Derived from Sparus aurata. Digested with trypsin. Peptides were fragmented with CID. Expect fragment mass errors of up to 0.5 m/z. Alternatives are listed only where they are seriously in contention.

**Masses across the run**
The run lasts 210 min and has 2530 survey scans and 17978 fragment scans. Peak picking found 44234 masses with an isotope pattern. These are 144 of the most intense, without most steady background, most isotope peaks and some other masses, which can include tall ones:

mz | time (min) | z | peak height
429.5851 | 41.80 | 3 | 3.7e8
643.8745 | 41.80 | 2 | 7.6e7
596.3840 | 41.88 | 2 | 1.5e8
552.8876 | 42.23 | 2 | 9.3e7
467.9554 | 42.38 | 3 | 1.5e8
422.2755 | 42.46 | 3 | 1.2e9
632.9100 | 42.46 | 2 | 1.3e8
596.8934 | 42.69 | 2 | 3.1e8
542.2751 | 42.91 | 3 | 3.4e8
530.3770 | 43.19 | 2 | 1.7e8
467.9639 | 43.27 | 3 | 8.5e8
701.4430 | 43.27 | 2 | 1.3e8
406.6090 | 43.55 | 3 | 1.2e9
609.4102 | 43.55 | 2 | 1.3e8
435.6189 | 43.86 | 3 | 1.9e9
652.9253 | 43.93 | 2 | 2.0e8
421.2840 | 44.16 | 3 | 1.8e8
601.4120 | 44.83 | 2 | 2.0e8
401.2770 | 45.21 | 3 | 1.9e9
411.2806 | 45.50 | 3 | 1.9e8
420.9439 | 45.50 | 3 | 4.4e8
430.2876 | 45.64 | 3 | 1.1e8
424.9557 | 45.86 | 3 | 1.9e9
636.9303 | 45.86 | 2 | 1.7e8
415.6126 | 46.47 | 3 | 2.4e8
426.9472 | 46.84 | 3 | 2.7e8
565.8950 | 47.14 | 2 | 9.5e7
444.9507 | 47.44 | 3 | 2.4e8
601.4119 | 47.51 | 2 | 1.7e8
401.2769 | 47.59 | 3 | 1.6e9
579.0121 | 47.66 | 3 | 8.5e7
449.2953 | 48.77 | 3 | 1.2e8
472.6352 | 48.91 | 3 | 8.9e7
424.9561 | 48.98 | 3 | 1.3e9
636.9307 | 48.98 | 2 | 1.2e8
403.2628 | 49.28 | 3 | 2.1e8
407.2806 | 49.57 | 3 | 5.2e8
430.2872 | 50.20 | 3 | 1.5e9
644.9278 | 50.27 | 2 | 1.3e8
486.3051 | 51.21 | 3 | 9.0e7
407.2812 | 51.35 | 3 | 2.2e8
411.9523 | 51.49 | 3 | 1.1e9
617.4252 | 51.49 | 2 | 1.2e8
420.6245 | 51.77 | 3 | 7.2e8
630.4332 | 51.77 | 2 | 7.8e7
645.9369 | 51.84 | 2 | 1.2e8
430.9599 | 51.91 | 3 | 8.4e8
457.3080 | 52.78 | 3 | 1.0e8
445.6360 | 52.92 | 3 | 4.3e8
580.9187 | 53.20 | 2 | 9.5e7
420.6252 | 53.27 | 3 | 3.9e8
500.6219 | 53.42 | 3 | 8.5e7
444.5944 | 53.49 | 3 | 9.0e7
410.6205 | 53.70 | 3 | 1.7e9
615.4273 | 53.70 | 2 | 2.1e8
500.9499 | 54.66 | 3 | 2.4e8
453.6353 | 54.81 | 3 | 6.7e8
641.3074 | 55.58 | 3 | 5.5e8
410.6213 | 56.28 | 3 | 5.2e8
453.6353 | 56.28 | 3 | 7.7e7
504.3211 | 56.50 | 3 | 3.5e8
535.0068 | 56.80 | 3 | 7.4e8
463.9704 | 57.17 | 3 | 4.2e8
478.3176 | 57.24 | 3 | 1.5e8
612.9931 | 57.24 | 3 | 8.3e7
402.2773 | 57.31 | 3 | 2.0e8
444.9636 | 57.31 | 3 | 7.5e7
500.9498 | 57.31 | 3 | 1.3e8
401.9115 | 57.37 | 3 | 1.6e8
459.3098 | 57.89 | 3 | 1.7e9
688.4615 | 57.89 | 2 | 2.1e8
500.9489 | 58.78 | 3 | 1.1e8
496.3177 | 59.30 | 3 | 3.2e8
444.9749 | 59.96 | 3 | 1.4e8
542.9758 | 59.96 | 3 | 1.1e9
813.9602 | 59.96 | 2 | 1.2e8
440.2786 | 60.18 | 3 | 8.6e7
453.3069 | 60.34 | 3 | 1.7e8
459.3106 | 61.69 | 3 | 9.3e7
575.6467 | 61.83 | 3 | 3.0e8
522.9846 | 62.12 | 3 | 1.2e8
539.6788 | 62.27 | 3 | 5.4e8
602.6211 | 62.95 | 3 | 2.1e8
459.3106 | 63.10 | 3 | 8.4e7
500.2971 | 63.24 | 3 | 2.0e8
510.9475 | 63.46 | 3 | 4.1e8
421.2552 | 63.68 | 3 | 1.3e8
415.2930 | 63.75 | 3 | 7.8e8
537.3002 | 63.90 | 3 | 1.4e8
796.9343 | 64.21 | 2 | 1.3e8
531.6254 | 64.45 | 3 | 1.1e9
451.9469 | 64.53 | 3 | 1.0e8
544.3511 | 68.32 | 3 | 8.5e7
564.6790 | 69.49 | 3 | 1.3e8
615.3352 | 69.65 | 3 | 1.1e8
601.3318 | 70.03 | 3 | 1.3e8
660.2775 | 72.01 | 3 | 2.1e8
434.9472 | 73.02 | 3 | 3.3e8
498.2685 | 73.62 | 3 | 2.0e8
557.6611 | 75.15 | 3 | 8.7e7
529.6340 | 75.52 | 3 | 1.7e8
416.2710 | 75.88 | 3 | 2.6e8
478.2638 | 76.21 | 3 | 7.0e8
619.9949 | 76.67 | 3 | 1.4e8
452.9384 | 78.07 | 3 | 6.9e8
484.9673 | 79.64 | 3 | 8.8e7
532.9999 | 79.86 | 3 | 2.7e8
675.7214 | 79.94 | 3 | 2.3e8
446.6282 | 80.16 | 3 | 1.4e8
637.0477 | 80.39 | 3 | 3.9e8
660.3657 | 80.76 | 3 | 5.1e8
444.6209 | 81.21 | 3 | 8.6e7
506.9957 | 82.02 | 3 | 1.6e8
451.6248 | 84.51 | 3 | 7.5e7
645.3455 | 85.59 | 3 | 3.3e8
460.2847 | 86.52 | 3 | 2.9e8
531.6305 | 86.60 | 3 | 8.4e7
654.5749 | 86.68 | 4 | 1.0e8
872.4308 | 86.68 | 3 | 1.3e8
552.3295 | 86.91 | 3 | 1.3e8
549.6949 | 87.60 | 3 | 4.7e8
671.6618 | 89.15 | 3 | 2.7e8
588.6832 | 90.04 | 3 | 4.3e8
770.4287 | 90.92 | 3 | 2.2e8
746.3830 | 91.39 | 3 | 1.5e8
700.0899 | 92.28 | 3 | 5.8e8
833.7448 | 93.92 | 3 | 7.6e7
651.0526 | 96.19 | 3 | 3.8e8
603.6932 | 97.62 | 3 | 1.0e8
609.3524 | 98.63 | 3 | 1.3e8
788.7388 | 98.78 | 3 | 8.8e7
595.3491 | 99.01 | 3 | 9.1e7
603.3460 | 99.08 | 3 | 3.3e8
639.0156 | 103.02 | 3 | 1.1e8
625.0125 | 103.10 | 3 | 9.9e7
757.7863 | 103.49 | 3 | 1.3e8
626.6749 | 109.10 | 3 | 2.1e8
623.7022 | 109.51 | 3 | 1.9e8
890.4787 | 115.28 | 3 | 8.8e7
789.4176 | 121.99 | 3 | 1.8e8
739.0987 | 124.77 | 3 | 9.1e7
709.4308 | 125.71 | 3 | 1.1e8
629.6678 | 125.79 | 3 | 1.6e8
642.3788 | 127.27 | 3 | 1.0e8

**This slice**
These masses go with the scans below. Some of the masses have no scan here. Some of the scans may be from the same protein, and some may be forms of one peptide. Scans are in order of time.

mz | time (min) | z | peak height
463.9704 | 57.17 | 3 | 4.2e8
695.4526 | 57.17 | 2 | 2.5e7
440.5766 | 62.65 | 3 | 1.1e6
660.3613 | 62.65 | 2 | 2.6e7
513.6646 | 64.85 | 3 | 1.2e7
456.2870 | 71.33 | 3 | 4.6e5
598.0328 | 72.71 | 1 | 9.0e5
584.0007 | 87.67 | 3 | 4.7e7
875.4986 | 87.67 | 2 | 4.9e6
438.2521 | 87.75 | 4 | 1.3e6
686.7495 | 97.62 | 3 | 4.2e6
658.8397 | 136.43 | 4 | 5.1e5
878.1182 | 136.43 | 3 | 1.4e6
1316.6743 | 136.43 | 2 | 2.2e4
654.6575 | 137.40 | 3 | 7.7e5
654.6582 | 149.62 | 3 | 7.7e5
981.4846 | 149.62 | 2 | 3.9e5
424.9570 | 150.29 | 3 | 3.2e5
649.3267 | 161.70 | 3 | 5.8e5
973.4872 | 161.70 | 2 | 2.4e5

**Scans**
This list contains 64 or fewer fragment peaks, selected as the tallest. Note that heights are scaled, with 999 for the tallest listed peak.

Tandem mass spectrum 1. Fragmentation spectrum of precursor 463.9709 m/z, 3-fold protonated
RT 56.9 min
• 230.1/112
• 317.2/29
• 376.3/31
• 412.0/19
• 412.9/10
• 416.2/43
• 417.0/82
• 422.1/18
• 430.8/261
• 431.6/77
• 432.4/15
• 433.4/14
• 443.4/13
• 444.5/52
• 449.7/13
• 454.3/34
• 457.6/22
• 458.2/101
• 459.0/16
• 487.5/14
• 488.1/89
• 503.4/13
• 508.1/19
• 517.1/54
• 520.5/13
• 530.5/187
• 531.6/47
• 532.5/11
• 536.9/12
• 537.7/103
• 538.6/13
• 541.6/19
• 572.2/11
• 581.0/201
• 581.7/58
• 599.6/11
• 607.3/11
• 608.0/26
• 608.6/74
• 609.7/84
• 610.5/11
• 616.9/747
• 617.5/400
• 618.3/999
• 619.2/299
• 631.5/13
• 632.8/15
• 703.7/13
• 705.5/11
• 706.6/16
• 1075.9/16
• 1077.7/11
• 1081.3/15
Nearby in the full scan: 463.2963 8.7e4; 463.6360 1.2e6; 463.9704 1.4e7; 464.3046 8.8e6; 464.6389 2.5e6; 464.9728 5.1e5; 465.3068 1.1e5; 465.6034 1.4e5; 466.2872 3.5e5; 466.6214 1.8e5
Best candidate: (tmt)-SVSK(tmt)PGK(tmt) - probable
Fragment matches:
- y1, 376.3
- y3, 530.5
- y4 2+, 444.5
- y5 2+, 488.1
- y6 2+, 537.7
- b1, 317.2
- b4 2+, 430.8
- precursor-H2O 3+, 458.2
- y3 isotope, 531.6

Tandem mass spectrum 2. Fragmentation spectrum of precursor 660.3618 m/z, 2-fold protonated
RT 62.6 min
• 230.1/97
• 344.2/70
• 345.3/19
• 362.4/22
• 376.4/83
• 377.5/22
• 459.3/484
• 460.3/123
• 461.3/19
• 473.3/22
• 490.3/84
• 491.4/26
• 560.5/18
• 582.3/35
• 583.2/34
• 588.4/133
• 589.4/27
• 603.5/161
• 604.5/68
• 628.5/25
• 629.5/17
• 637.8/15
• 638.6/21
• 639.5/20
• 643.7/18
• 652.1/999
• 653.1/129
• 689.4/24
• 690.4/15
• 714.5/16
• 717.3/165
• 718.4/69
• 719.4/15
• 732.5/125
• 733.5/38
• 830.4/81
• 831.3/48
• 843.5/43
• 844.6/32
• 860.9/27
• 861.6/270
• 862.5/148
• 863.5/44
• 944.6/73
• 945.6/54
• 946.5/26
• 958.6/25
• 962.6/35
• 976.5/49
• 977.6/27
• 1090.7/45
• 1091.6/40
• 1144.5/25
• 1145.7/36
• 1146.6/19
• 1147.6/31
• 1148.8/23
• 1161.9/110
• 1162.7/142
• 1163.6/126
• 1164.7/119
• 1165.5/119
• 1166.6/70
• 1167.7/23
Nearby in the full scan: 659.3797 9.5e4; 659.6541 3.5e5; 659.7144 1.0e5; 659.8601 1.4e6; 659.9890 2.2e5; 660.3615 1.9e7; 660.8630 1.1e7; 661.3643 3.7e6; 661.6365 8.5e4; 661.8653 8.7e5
Best candidate: (tmt)-NDEELNK(tmt) - probable
Fragment matches:
- y1, 376.4
- y2, 490.3
- y3, 603.5
- y4, 732.5
- y5, 861.6
- y6, 976.5
- b1, 344.2
- b2, 459.3
- b3, 588.4
- b4, 717.3
- b5, 830.4
- b6, 944.6
- y2-NH3, 473.3
- y4-H2O, 714.5
- y5-H2O, 843.5
- y6-H2O, 958.6
- a4, 689.4
- y1 isotope, 377.5
- b2 isotope, 460.3
- y2 isotope, 491.4
- b3 isotope, 589.4
- y3 isotope, 604.5
- b4 isotope, 718.4
- y4 isotope, 733.5
- b5 isotope, 831.3
- y5 isotope, 862.5
- b6 isotope, 945.6
- y6 isotope, 977.6

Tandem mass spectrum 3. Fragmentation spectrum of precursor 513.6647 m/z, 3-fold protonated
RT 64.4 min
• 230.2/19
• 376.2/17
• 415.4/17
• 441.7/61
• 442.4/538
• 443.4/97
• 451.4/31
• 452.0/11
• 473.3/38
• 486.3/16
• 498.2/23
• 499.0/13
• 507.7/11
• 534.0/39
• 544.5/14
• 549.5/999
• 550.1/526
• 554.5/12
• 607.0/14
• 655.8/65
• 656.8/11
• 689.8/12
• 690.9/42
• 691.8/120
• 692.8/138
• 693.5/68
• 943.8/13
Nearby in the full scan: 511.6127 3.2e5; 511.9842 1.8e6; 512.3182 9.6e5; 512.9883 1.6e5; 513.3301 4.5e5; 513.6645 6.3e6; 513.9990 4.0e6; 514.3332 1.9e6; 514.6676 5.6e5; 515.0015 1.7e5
Best candidate: (tmt)-PDPVK(tmt)APK(tmt) - probable
Fragment matches:
- y2, 473.3
- y4 2+, 451.4
- y6 2+, 549.5
- b2, 442.4
- b5 2+, 498.2
- b6 2+, 534.0
- b2 isotope, 443.4

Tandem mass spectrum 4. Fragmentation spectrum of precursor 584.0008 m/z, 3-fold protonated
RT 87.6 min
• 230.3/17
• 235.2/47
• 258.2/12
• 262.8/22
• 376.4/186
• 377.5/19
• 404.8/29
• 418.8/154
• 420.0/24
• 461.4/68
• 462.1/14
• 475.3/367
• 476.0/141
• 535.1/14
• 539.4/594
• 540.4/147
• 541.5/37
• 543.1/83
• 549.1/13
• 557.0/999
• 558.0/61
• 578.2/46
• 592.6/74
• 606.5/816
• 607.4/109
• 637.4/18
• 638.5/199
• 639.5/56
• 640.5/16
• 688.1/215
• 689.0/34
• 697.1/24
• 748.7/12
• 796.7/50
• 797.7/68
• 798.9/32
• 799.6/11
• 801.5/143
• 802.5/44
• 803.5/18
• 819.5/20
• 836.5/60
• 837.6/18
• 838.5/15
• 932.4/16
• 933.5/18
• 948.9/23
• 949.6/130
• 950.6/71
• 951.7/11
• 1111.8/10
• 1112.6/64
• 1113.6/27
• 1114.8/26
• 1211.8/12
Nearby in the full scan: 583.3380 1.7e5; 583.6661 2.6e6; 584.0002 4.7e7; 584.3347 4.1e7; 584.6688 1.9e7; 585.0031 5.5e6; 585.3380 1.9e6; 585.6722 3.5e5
Best candidate: (tmt)-RESYAIYVYK(tmt) - confident
Fragment matches:
- y1, 376.4
- y2, 539.4
- y3, 638.5
- y4, 801.5
- b5, 836.5
- b5 2+, 418.8
- b6, 949.6
- b6 2+, 475.3
- b7, 1112.6
- b7 2+, 557.0
- b8 2+, 606.5
- b9 2+, 688.1
- b5-NH3, 819.5
- precursor-H2O 3+, 578.2
- y1 isotope, 377.5
- y2 isotope, 540.4
- y3 isotope, 639.5
- y4 isotope, 802.5
- b5 isotope, 837.6
- b6 isotope, 950.6
- b7 isotope, 1113.6

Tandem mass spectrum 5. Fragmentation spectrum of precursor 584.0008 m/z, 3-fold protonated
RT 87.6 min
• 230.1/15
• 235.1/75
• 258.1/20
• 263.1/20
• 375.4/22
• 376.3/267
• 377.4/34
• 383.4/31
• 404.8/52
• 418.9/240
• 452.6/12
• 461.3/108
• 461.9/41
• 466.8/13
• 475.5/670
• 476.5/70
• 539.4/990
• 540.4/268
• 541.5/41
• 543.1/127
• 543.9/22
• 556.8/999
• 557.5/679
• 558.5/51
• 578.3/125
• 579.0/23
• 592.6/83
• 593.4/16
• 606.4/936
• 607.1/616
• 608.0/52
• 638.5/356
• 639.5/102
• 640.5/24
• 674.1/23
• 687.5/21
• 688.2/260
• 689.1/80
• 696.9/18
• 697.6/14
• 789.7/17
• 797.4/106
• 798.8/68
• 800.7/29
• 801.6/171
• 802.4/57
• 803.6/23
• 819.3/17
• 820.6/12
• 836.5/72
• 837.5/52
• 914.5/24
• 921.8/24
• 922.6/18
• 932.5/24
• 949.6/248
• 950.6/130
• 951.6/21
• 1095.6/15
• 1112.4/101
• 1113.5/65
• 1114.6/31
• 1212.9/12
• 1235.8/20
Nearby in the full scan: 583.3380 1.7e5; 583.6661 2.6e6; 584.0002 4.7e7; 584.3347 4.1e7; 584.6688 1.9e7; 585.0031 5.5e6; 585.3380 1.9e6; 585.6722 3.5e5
The same precursor as scan 4 and at about the same time. The peaks in common include scan 4's b6 2+, b7 2+, b8 2+, b9 2+, y1, y2, y3 and y4.
Best candidate: (tmt)-RESYAIYVYK(tmt) - confident
Fragment matches:
- y1, 376.3
- y2, 539.4
- y3, 638.5
- y4, 801.6
- y5, 914.5
- y8, 1235.8
- b2 2+, 258.1
- b4 2+, 383.4
- b5, 836.5
- b5 2+, 418.9
- b6, 949.6
- b6 2+, 475.5
- b7 2+, 556.8
- b8 2+, 606.4
- b9 2+, 688.2
- y9-H2O 2+, 674.1
- precursor-H2O 3+, 578.3
- y1 isotope, 377.4
- y2 isotope, 540.4
- y3 isotope, 639.5
- y4 isotope, 802.4
- b6 isotope, 950.6

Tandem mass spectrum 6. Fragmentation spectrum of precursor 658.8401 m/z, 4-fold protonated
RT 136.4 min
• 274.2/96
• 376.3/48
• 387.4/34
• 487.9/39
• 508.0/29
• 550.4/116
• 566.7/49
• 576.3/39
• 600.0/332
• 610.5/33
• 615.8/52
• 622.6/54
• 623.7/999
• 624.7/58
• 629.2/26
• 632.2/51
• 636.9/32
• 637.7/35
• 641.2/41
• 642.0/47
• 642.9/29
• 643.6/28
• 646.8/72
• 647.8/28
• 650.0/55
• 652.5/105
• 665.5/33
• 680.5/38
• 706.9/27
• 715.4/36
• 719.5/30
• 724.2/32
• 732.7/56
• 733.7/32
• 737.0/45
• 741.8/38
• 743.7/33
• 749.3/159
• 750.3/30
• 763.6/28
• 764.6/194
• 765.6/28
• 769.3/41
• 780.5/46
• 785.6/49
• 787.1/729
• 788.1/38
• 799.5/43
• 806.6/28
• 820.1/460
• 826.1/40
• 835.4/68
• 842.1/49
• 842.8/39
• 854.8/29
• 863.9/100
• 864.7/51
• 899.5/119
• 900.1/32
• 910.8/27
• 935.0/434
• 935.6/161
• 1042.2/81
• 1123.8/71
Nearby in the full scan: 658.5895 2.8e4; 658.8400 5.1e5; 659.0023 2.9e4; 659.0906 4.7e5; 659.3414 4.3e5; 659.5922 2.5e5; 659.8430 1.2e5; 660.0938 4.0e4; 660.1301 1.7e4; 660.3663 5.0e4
Best candidate: (tmt)-TLSPSHFGPESLEDAAVDYIVR - confident
Fragment matches:
- y2, 274.2
- y3, 387.4
- y4, 550.4
- y5, 665.5
- y6, 764.6
- b5, 715.4
- b13 2+, 806.6
- b14 2+, 863.9
- b15 2+, 899.5
- b16 2+, 935.0
- b18 2+, 1042.2
- b4-H2O, 610.5
- y6 isotope, 765.6

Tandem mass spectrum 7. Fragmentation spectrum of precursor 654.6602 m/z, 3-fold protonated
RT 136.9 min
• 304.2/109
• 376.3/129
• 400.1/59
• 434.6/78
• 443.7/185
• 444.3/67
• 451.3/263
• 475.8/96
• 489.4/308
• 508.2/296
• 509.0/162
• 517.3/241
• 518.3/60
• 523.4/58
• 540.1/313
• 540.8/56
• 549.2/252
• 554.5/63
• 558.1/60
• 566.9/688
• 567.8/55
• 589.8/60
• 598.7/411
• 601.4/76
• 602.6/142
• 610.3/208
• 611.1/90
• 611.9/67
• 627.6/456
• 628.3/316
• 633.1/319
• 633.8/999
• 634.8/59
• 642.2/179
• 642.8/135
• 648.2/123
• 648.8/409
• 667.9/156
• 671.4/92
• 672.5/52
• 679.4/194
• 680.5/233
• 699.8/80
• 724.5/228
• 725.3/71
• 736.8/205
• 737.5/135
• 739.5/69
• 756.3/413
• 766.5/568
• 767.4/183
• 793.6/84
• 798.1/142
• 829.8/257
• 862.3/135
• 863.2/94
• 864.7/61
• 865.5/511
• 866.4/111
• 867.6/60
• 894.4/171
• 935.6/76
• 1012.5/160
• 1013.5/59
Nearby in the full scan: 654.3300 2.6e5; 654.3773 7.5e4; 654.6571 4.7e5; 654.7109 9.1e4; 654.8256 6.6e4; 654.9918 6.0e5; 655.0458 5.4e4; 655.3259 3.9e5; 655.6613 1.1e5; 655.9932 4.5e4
Best candidate: (tmt)-AMGIM(ox)NSFVSDIFER - probable
Fragment matches:
- y2, 304.2
- y3, 451.3
- y5, 679.4
- y6, 766.5
- y7, 865.5
- y8, 1012.5
- y12 2+, 737.5
- b3, 489.4
- b4, 602.6
- b7 2+, 475.8
- b9 2+, 598.7
- b10 2+, 642.2
- b11 2+, 699.8
- b12 2+, 756.3
- b13 2+, 829.8
- b14 2+, 894.4
- b9-H2O 2+, 589.8
- precursor-H2O 3+, 648.8
- y6 isotope, 767.4
- y7 isotope, 866.4
- y8 isotope, 1013.5

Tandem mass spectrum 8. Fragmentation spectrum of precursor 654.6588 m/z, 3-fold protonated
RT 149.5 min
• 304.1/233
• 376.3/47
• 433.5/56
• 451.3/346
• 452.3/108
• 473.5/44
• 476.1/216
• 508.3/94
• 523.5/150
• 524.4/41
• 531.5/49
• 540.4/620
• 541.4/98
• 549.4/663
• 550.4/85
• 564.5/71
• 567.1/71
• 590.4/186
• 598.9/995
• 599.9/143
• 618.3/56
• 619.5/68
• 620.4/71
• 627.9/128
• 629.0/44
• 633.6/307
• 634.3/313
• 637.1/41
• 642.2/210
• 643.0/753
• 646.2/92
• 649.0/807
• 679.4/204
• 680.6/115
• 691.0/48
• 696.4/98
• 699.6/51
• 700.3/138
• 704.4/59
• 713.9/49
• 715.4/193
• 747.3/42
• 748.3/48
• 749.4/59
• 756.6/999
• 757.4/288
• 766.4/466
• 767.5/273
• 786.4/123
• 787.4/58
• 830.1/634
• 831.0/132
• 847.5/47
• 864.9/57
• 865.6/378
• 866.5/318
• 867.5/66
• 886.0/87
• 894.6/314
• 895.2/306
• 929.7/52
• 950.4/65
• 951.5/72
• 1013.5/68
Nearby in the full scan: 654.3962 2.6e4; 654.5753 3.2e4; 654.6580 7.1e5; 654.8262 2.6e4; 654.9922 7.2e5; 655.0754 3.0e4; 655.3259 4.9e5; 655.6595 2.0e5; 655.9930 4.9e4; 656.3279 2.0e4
Same precursor as scan 7, but 13 min later. A modification may sit on another residue here, which would move the fragments between the two sites. The peaks in common include that scan's b12 2+, b13 2+, b14 2+, y2, y3, y5, y6 and y7.
Best candidate: (tmt)-AM(ox)GIMNSFVSDIFER - likely / (tmt)-AMGIM(ox)NSFVSDIFER - unlikely
The fragments leave the site open.
Fragment matches (best match):
- y2, 304.1
- y3, 451.3
- y4, 564.5
- y5, 679.4
- y6, 766.4
- y7, 865.6
- b4, 618.3
- b7, 950.4
- b7 2+, 476.1
- b8 2+, 549.4
- b9 2+, 598.9
- b11 2+, 700.3
- b12 2+, 756.6
- b13 2+, 830.1
- b14 2+, 894.6
- y7-H2O, 847.5
- b8-H2O 2+, 540.4
- b10-H2O 2+, 633.6
- b11-H2O 2+, 691.0
- precursor-H2O 3+, 649.0
- y3 isotope, 452.3
- y5 isotope, 680.6
- y6 isotope, 767.5

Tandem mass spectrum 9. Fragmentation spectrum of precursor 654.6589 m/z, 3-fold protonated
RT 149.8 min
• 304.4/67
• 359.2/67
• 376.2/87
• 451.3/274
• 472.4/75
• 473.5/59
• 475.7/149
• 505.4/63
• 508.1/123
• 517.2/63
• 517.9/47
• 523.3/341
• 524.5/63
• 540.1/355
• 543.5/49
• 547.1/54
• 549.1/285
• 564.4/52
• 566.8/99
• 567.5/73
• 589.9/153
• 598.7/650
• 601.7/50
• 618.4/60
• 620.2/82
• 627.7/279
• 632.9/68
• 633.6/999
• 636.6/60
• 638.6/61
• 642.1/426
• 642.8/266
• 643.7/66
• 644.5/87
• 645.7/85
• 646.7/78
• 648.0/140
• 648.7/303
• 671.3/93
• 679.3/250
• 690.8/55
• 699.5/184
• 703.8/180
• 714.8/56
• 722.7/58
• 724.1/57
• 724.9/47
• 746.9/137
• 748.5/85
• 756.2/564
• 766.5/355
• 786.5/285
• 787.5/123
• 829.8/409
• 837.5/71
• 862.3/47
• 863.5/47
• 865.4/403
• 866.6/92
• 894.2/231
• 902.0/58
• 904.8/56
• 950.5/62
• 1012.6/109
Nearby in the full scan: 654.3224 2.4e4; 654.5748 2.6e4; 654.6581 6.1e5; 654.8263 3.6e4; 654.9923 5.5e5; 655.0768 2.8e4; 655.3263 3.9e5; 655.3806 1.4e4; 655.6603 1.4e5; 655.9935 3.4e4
The same precursor as scan 7, but 13 min later. A modification may sit on another residue here, which would move the fragments between the two sites. The peaks in common include scan 7's b12 2+, b13 2+, y2, y3, y5, y6, y7 and y8.
Best candidate: (tmt)-AM(ox)GIMNSFVSDIFER - probable / (tmt)-AMGIM(ox)NSFVSDIFER - unlikely
The fragments leave the site open.
Fragment matches (best match):
- y2, 304.4
- y3, 451.3
- y4, 564.4
- y5, 679.3
- y6, 766.5
- y7, 865.4
- y8, 1012.6
- b3, 505.4
- b4, 618.4
- b6, 863.5
- b7, 950.5
- b7 2+, 475.7
- b12 2+, 756.2
- b13 2+, 829.8
- b9-H2O 2+, 589.9
- b10-H2O 2+, 633.6
- precursor-H2O 3+, 648.7

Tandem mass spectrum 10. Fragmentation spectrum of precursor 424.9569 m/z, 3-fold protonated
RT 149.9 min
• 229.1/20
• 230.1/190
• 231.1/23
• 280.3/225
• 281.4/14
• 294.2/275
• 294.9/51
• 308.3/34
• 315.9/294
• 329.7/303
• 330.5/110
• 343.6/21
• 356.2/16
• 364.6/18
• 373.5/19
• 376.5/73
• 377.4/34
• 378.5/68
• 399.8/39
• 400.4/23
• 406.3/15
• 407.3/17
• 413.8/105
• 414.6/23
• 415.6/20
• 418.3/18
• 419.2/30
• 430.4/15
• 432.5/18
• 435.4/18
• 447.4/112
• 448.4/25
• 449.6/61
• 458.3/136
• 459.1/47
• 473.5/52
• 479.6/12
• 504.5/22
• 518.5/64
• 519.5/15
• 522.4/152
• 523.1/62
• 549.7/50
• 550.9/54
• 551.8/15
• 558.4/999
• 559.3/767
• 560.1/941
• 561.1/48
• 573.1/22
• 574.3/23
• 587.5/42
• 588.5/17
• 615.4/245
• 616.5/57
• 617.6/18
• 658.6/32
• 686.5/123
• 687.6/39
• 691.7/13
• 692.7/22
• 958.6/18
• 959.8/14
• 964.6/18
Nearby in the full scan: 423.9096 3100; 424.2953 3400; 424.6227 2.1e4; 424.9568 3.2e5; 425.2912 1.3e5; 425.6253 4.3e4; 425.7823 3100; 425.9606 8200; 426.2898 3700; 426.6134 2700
Best candidate: no confident match

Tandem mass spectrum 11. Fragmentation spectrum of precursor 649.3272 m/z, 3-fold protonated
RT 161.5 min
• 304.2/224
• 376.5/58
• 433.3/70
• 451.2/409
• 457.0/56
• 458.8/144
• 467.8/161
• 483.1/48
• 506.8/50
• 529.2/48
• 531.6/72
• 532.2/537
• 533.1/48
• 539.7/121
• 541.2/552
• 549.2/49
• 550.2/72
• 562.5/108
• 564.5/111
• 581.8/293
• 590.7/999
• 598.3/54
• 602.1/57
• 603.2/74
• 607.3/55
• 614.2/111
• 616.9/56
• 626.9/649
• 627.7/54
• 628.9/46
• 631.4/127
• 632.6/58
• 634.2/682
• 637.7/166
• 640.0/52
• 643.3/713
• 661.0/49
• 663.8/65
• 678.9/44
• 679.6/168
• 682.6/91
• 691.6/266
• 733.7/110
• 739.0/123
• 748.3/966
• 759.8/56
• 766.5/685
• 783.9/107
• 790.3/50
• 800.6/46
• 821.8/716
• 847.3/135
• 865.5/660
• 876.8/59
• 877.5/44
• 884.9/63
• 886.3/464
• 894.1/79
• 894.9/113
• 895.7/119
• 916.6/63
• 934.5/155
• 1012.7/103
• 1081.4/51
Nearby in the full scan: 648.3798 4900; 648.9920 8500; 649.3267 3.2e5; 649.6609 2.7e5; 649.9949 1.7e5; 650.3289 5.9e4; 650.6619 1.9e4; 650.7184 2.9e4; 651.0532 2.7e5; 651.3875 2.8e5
Relative to scan 9, this peptide measures about 16.00 Da lighter. Recurring here: that scan's y2, y3, y4, y6, y7 and y8. Shifted by that mass, divided by the ion's charge: that scan's b6 to 847.3, b7 to 934.5, b7 2+ to 467.8, b12 2+ to 748.3, b13 2+ to 821.8.
Best candidate: (tmt)-AMGIMNSFVSDIFER - confident
Fragment matches:
- y2, 304.2
- y3, 451.2
- y4, 564.5
- y6, 766.5
- y7, 865.5
- y8, 1012.7
- y8 2+, 506.8
- y9 2+, 550.2
- y10 2+, 607.3
- b6, 847.3
- b7, 934.5
- b7 2+, 467.8
- b8 2+, 541.2
- b9 2+, 590.7
- b10 2+, 634.2
- b12 2+, 748.3
- b13 2+, 821.8
- b14 2+, 886.3
- y10-H2O 2+, 598.3
- b7-H2O 2+, 458.8
- b8-H2O 2+, 532.2
- b9-H2O 2+, 581.8
- b14-H2O 2+, 877.5
- precursor-H2O 3+, 643.3

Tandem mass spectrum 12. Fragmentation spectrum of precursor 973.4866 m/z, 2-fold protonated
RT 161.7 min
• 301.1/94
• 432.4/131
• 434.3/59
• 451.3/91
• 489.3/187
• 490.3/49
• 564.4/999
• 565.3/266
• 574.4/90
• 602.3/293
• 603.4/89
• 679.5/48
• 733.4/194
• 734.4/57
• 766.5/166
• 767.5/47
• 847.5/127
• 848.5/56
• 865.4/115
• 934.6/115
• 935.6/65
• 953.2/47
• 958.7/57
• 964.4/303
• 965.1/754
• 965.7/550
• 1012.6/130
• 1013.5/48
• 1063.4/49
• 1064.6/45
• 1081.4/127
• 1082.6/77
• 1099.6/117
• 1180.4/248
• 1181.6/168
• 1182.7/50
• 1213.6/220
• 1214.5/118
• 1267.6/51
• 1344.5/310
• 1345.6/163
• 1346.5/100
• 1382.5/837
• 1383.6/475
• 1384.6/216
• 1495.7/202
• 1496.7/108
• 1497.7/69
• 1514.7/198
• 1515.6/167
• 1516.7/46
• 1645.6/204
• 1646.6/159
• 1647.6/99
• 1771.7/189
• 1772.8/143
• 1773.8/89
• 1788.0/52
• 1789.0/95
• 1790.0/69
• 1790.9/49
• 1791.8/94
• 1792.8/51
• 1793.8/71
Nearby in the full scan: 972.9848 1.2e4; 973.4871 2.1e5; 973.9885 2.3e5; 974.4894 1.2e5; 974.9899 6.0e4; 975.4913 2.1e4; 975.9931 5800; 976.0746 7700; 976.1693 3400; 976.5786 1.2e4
The same neutral mass as scan 11, in a different charge state and at about the same time. Recurring here: that scan's b6, b7, y3, y4, y6, y7 and y8.
Best candidate: (tmt)-AMGIMNSFVSDIFER - confident
Fragment matches:
- y3, 451.3
- y4, 564.4
- y5, 679.5
- y6, 766.5
- y7, 865.4
- y8, 1012.6
- y9, 1099.6
- y10, 1213.6
- y11, 1344.5
- y13, 1514.7
- y14, 1645.6
- b1, 301.1
- b2, 432.4
- b3, 489.3
- b4, 602.3
- b5, 733.4
- b6, 847.5
- b7, 934.6
- b8, 1081.4
- b9, 1180.4
- b10, 1267.6
- b11, 1382.5
- b12, 1495.7
- b14, 1771.7
- y3-NH3, 434.3
- b8-H2O, 1063.4
- a4, 574.4
- precursor-H2O 2+, 964.4
- b3 isotope, 490.3
- y4 isotope, 565.3
- b4 isotope, 603.4
- b5 isotope, 734.4
- y6 isotope, 767.5
- b7 isotope, 935.6
- y8 isotope, 1013.5
- b9 isotope, 1181.6
- y10 isotope, 1214.5
- y11 isotope, 1345.6
- b11 isotope, 1383.6
- b12 isotope, 1496.7
- y13 isotope, 1515.6
- y14 isotope, 1646.6
- b14 isotope, 1772.8

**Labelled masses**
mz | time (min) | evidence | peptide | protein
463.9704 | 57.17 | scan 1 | (tmt)-SVSK(tmt)PGK(tmt) | Histone H2A (A0A671TSD9)
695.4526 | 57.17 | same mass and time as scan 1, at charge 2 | (tmt)-SVSK(tmt)PGK(tmt) | Histone H2A (A0A671TSD9)
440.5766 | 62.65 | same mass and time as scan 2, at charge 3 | (tmt)-NDEELNK(tmt) | Histone H2A (A0A671TSD9)
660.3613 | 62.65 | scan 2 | (tmt)-NDEELNK(tmt) | Histone H2A (A0A671TSD9)
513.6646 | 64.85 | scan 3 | (tmt)-PDPVK(tmt)APK(tmt) | a variant or close relative of Histone H2A (A0A671TSD9)
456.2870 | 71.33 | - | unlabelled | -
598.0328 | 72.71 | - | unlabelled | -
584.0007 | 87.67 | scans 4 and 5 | (tmt)-RESYAIYVYK(tmt) | a variant or close relative of Histone H2A (A0A671TSD9)
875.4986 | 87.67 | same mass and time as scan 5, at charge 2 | (tmt)-RESYAIYVYK(tmt) | a variant or close relative of Histone H2A (A0A671TSD9)
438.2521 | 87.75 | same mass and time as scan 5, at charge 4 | (tmt)-RESYAIYVYK(tmt) | a variant or close relative of Histone H2A (A0A671TSD9)
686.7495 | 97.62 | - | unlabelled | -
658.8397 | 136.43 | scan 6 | (tmt)-TLSPSHFGPESLEDAAVDYIVR | SPATA18
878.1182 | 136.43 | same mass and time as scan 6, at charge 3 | (tmt)-TLSPSHFGPESLEDAAVDYIVR | SPATA18
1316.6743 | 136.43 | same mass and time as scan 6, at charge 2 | (tmt)-TLSPSHFGPESLEDAAVDYIVR | SPATA18
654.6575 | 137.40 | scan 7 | (tmt)-AMGIM(ox)NSFVSDIFER | Histone H2A (A0A671TSD9)
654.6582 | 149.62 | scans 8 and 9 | (tmt)-AM(ox)GIMNSFVSDIFER (site uncertain) | Histone H2A (A0A671TSD9)
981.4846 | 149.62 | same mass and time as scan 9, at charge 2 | (tmt)-AM(ox)GIMNSFVSDIFER (site uncertain) | Histone H2A (A0A671TSD9)
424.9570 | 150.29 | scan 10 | unlabelled | -
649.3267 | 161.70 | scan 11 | (tmt)-AMGIMNSFVSDIFER | Histone H2A (A0A671TSD9)
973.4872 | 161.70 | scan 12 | (tmt)-AMGIMNSFVSDIFER | Histone H2A (A0A671TSD9)

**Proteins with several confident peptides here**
- Scans 1, 2, 3, 4, 5, 7, 8, 9, 11 and 12: 5 peptides of Histone H2A (A0A671TSD9) or of its close relatives.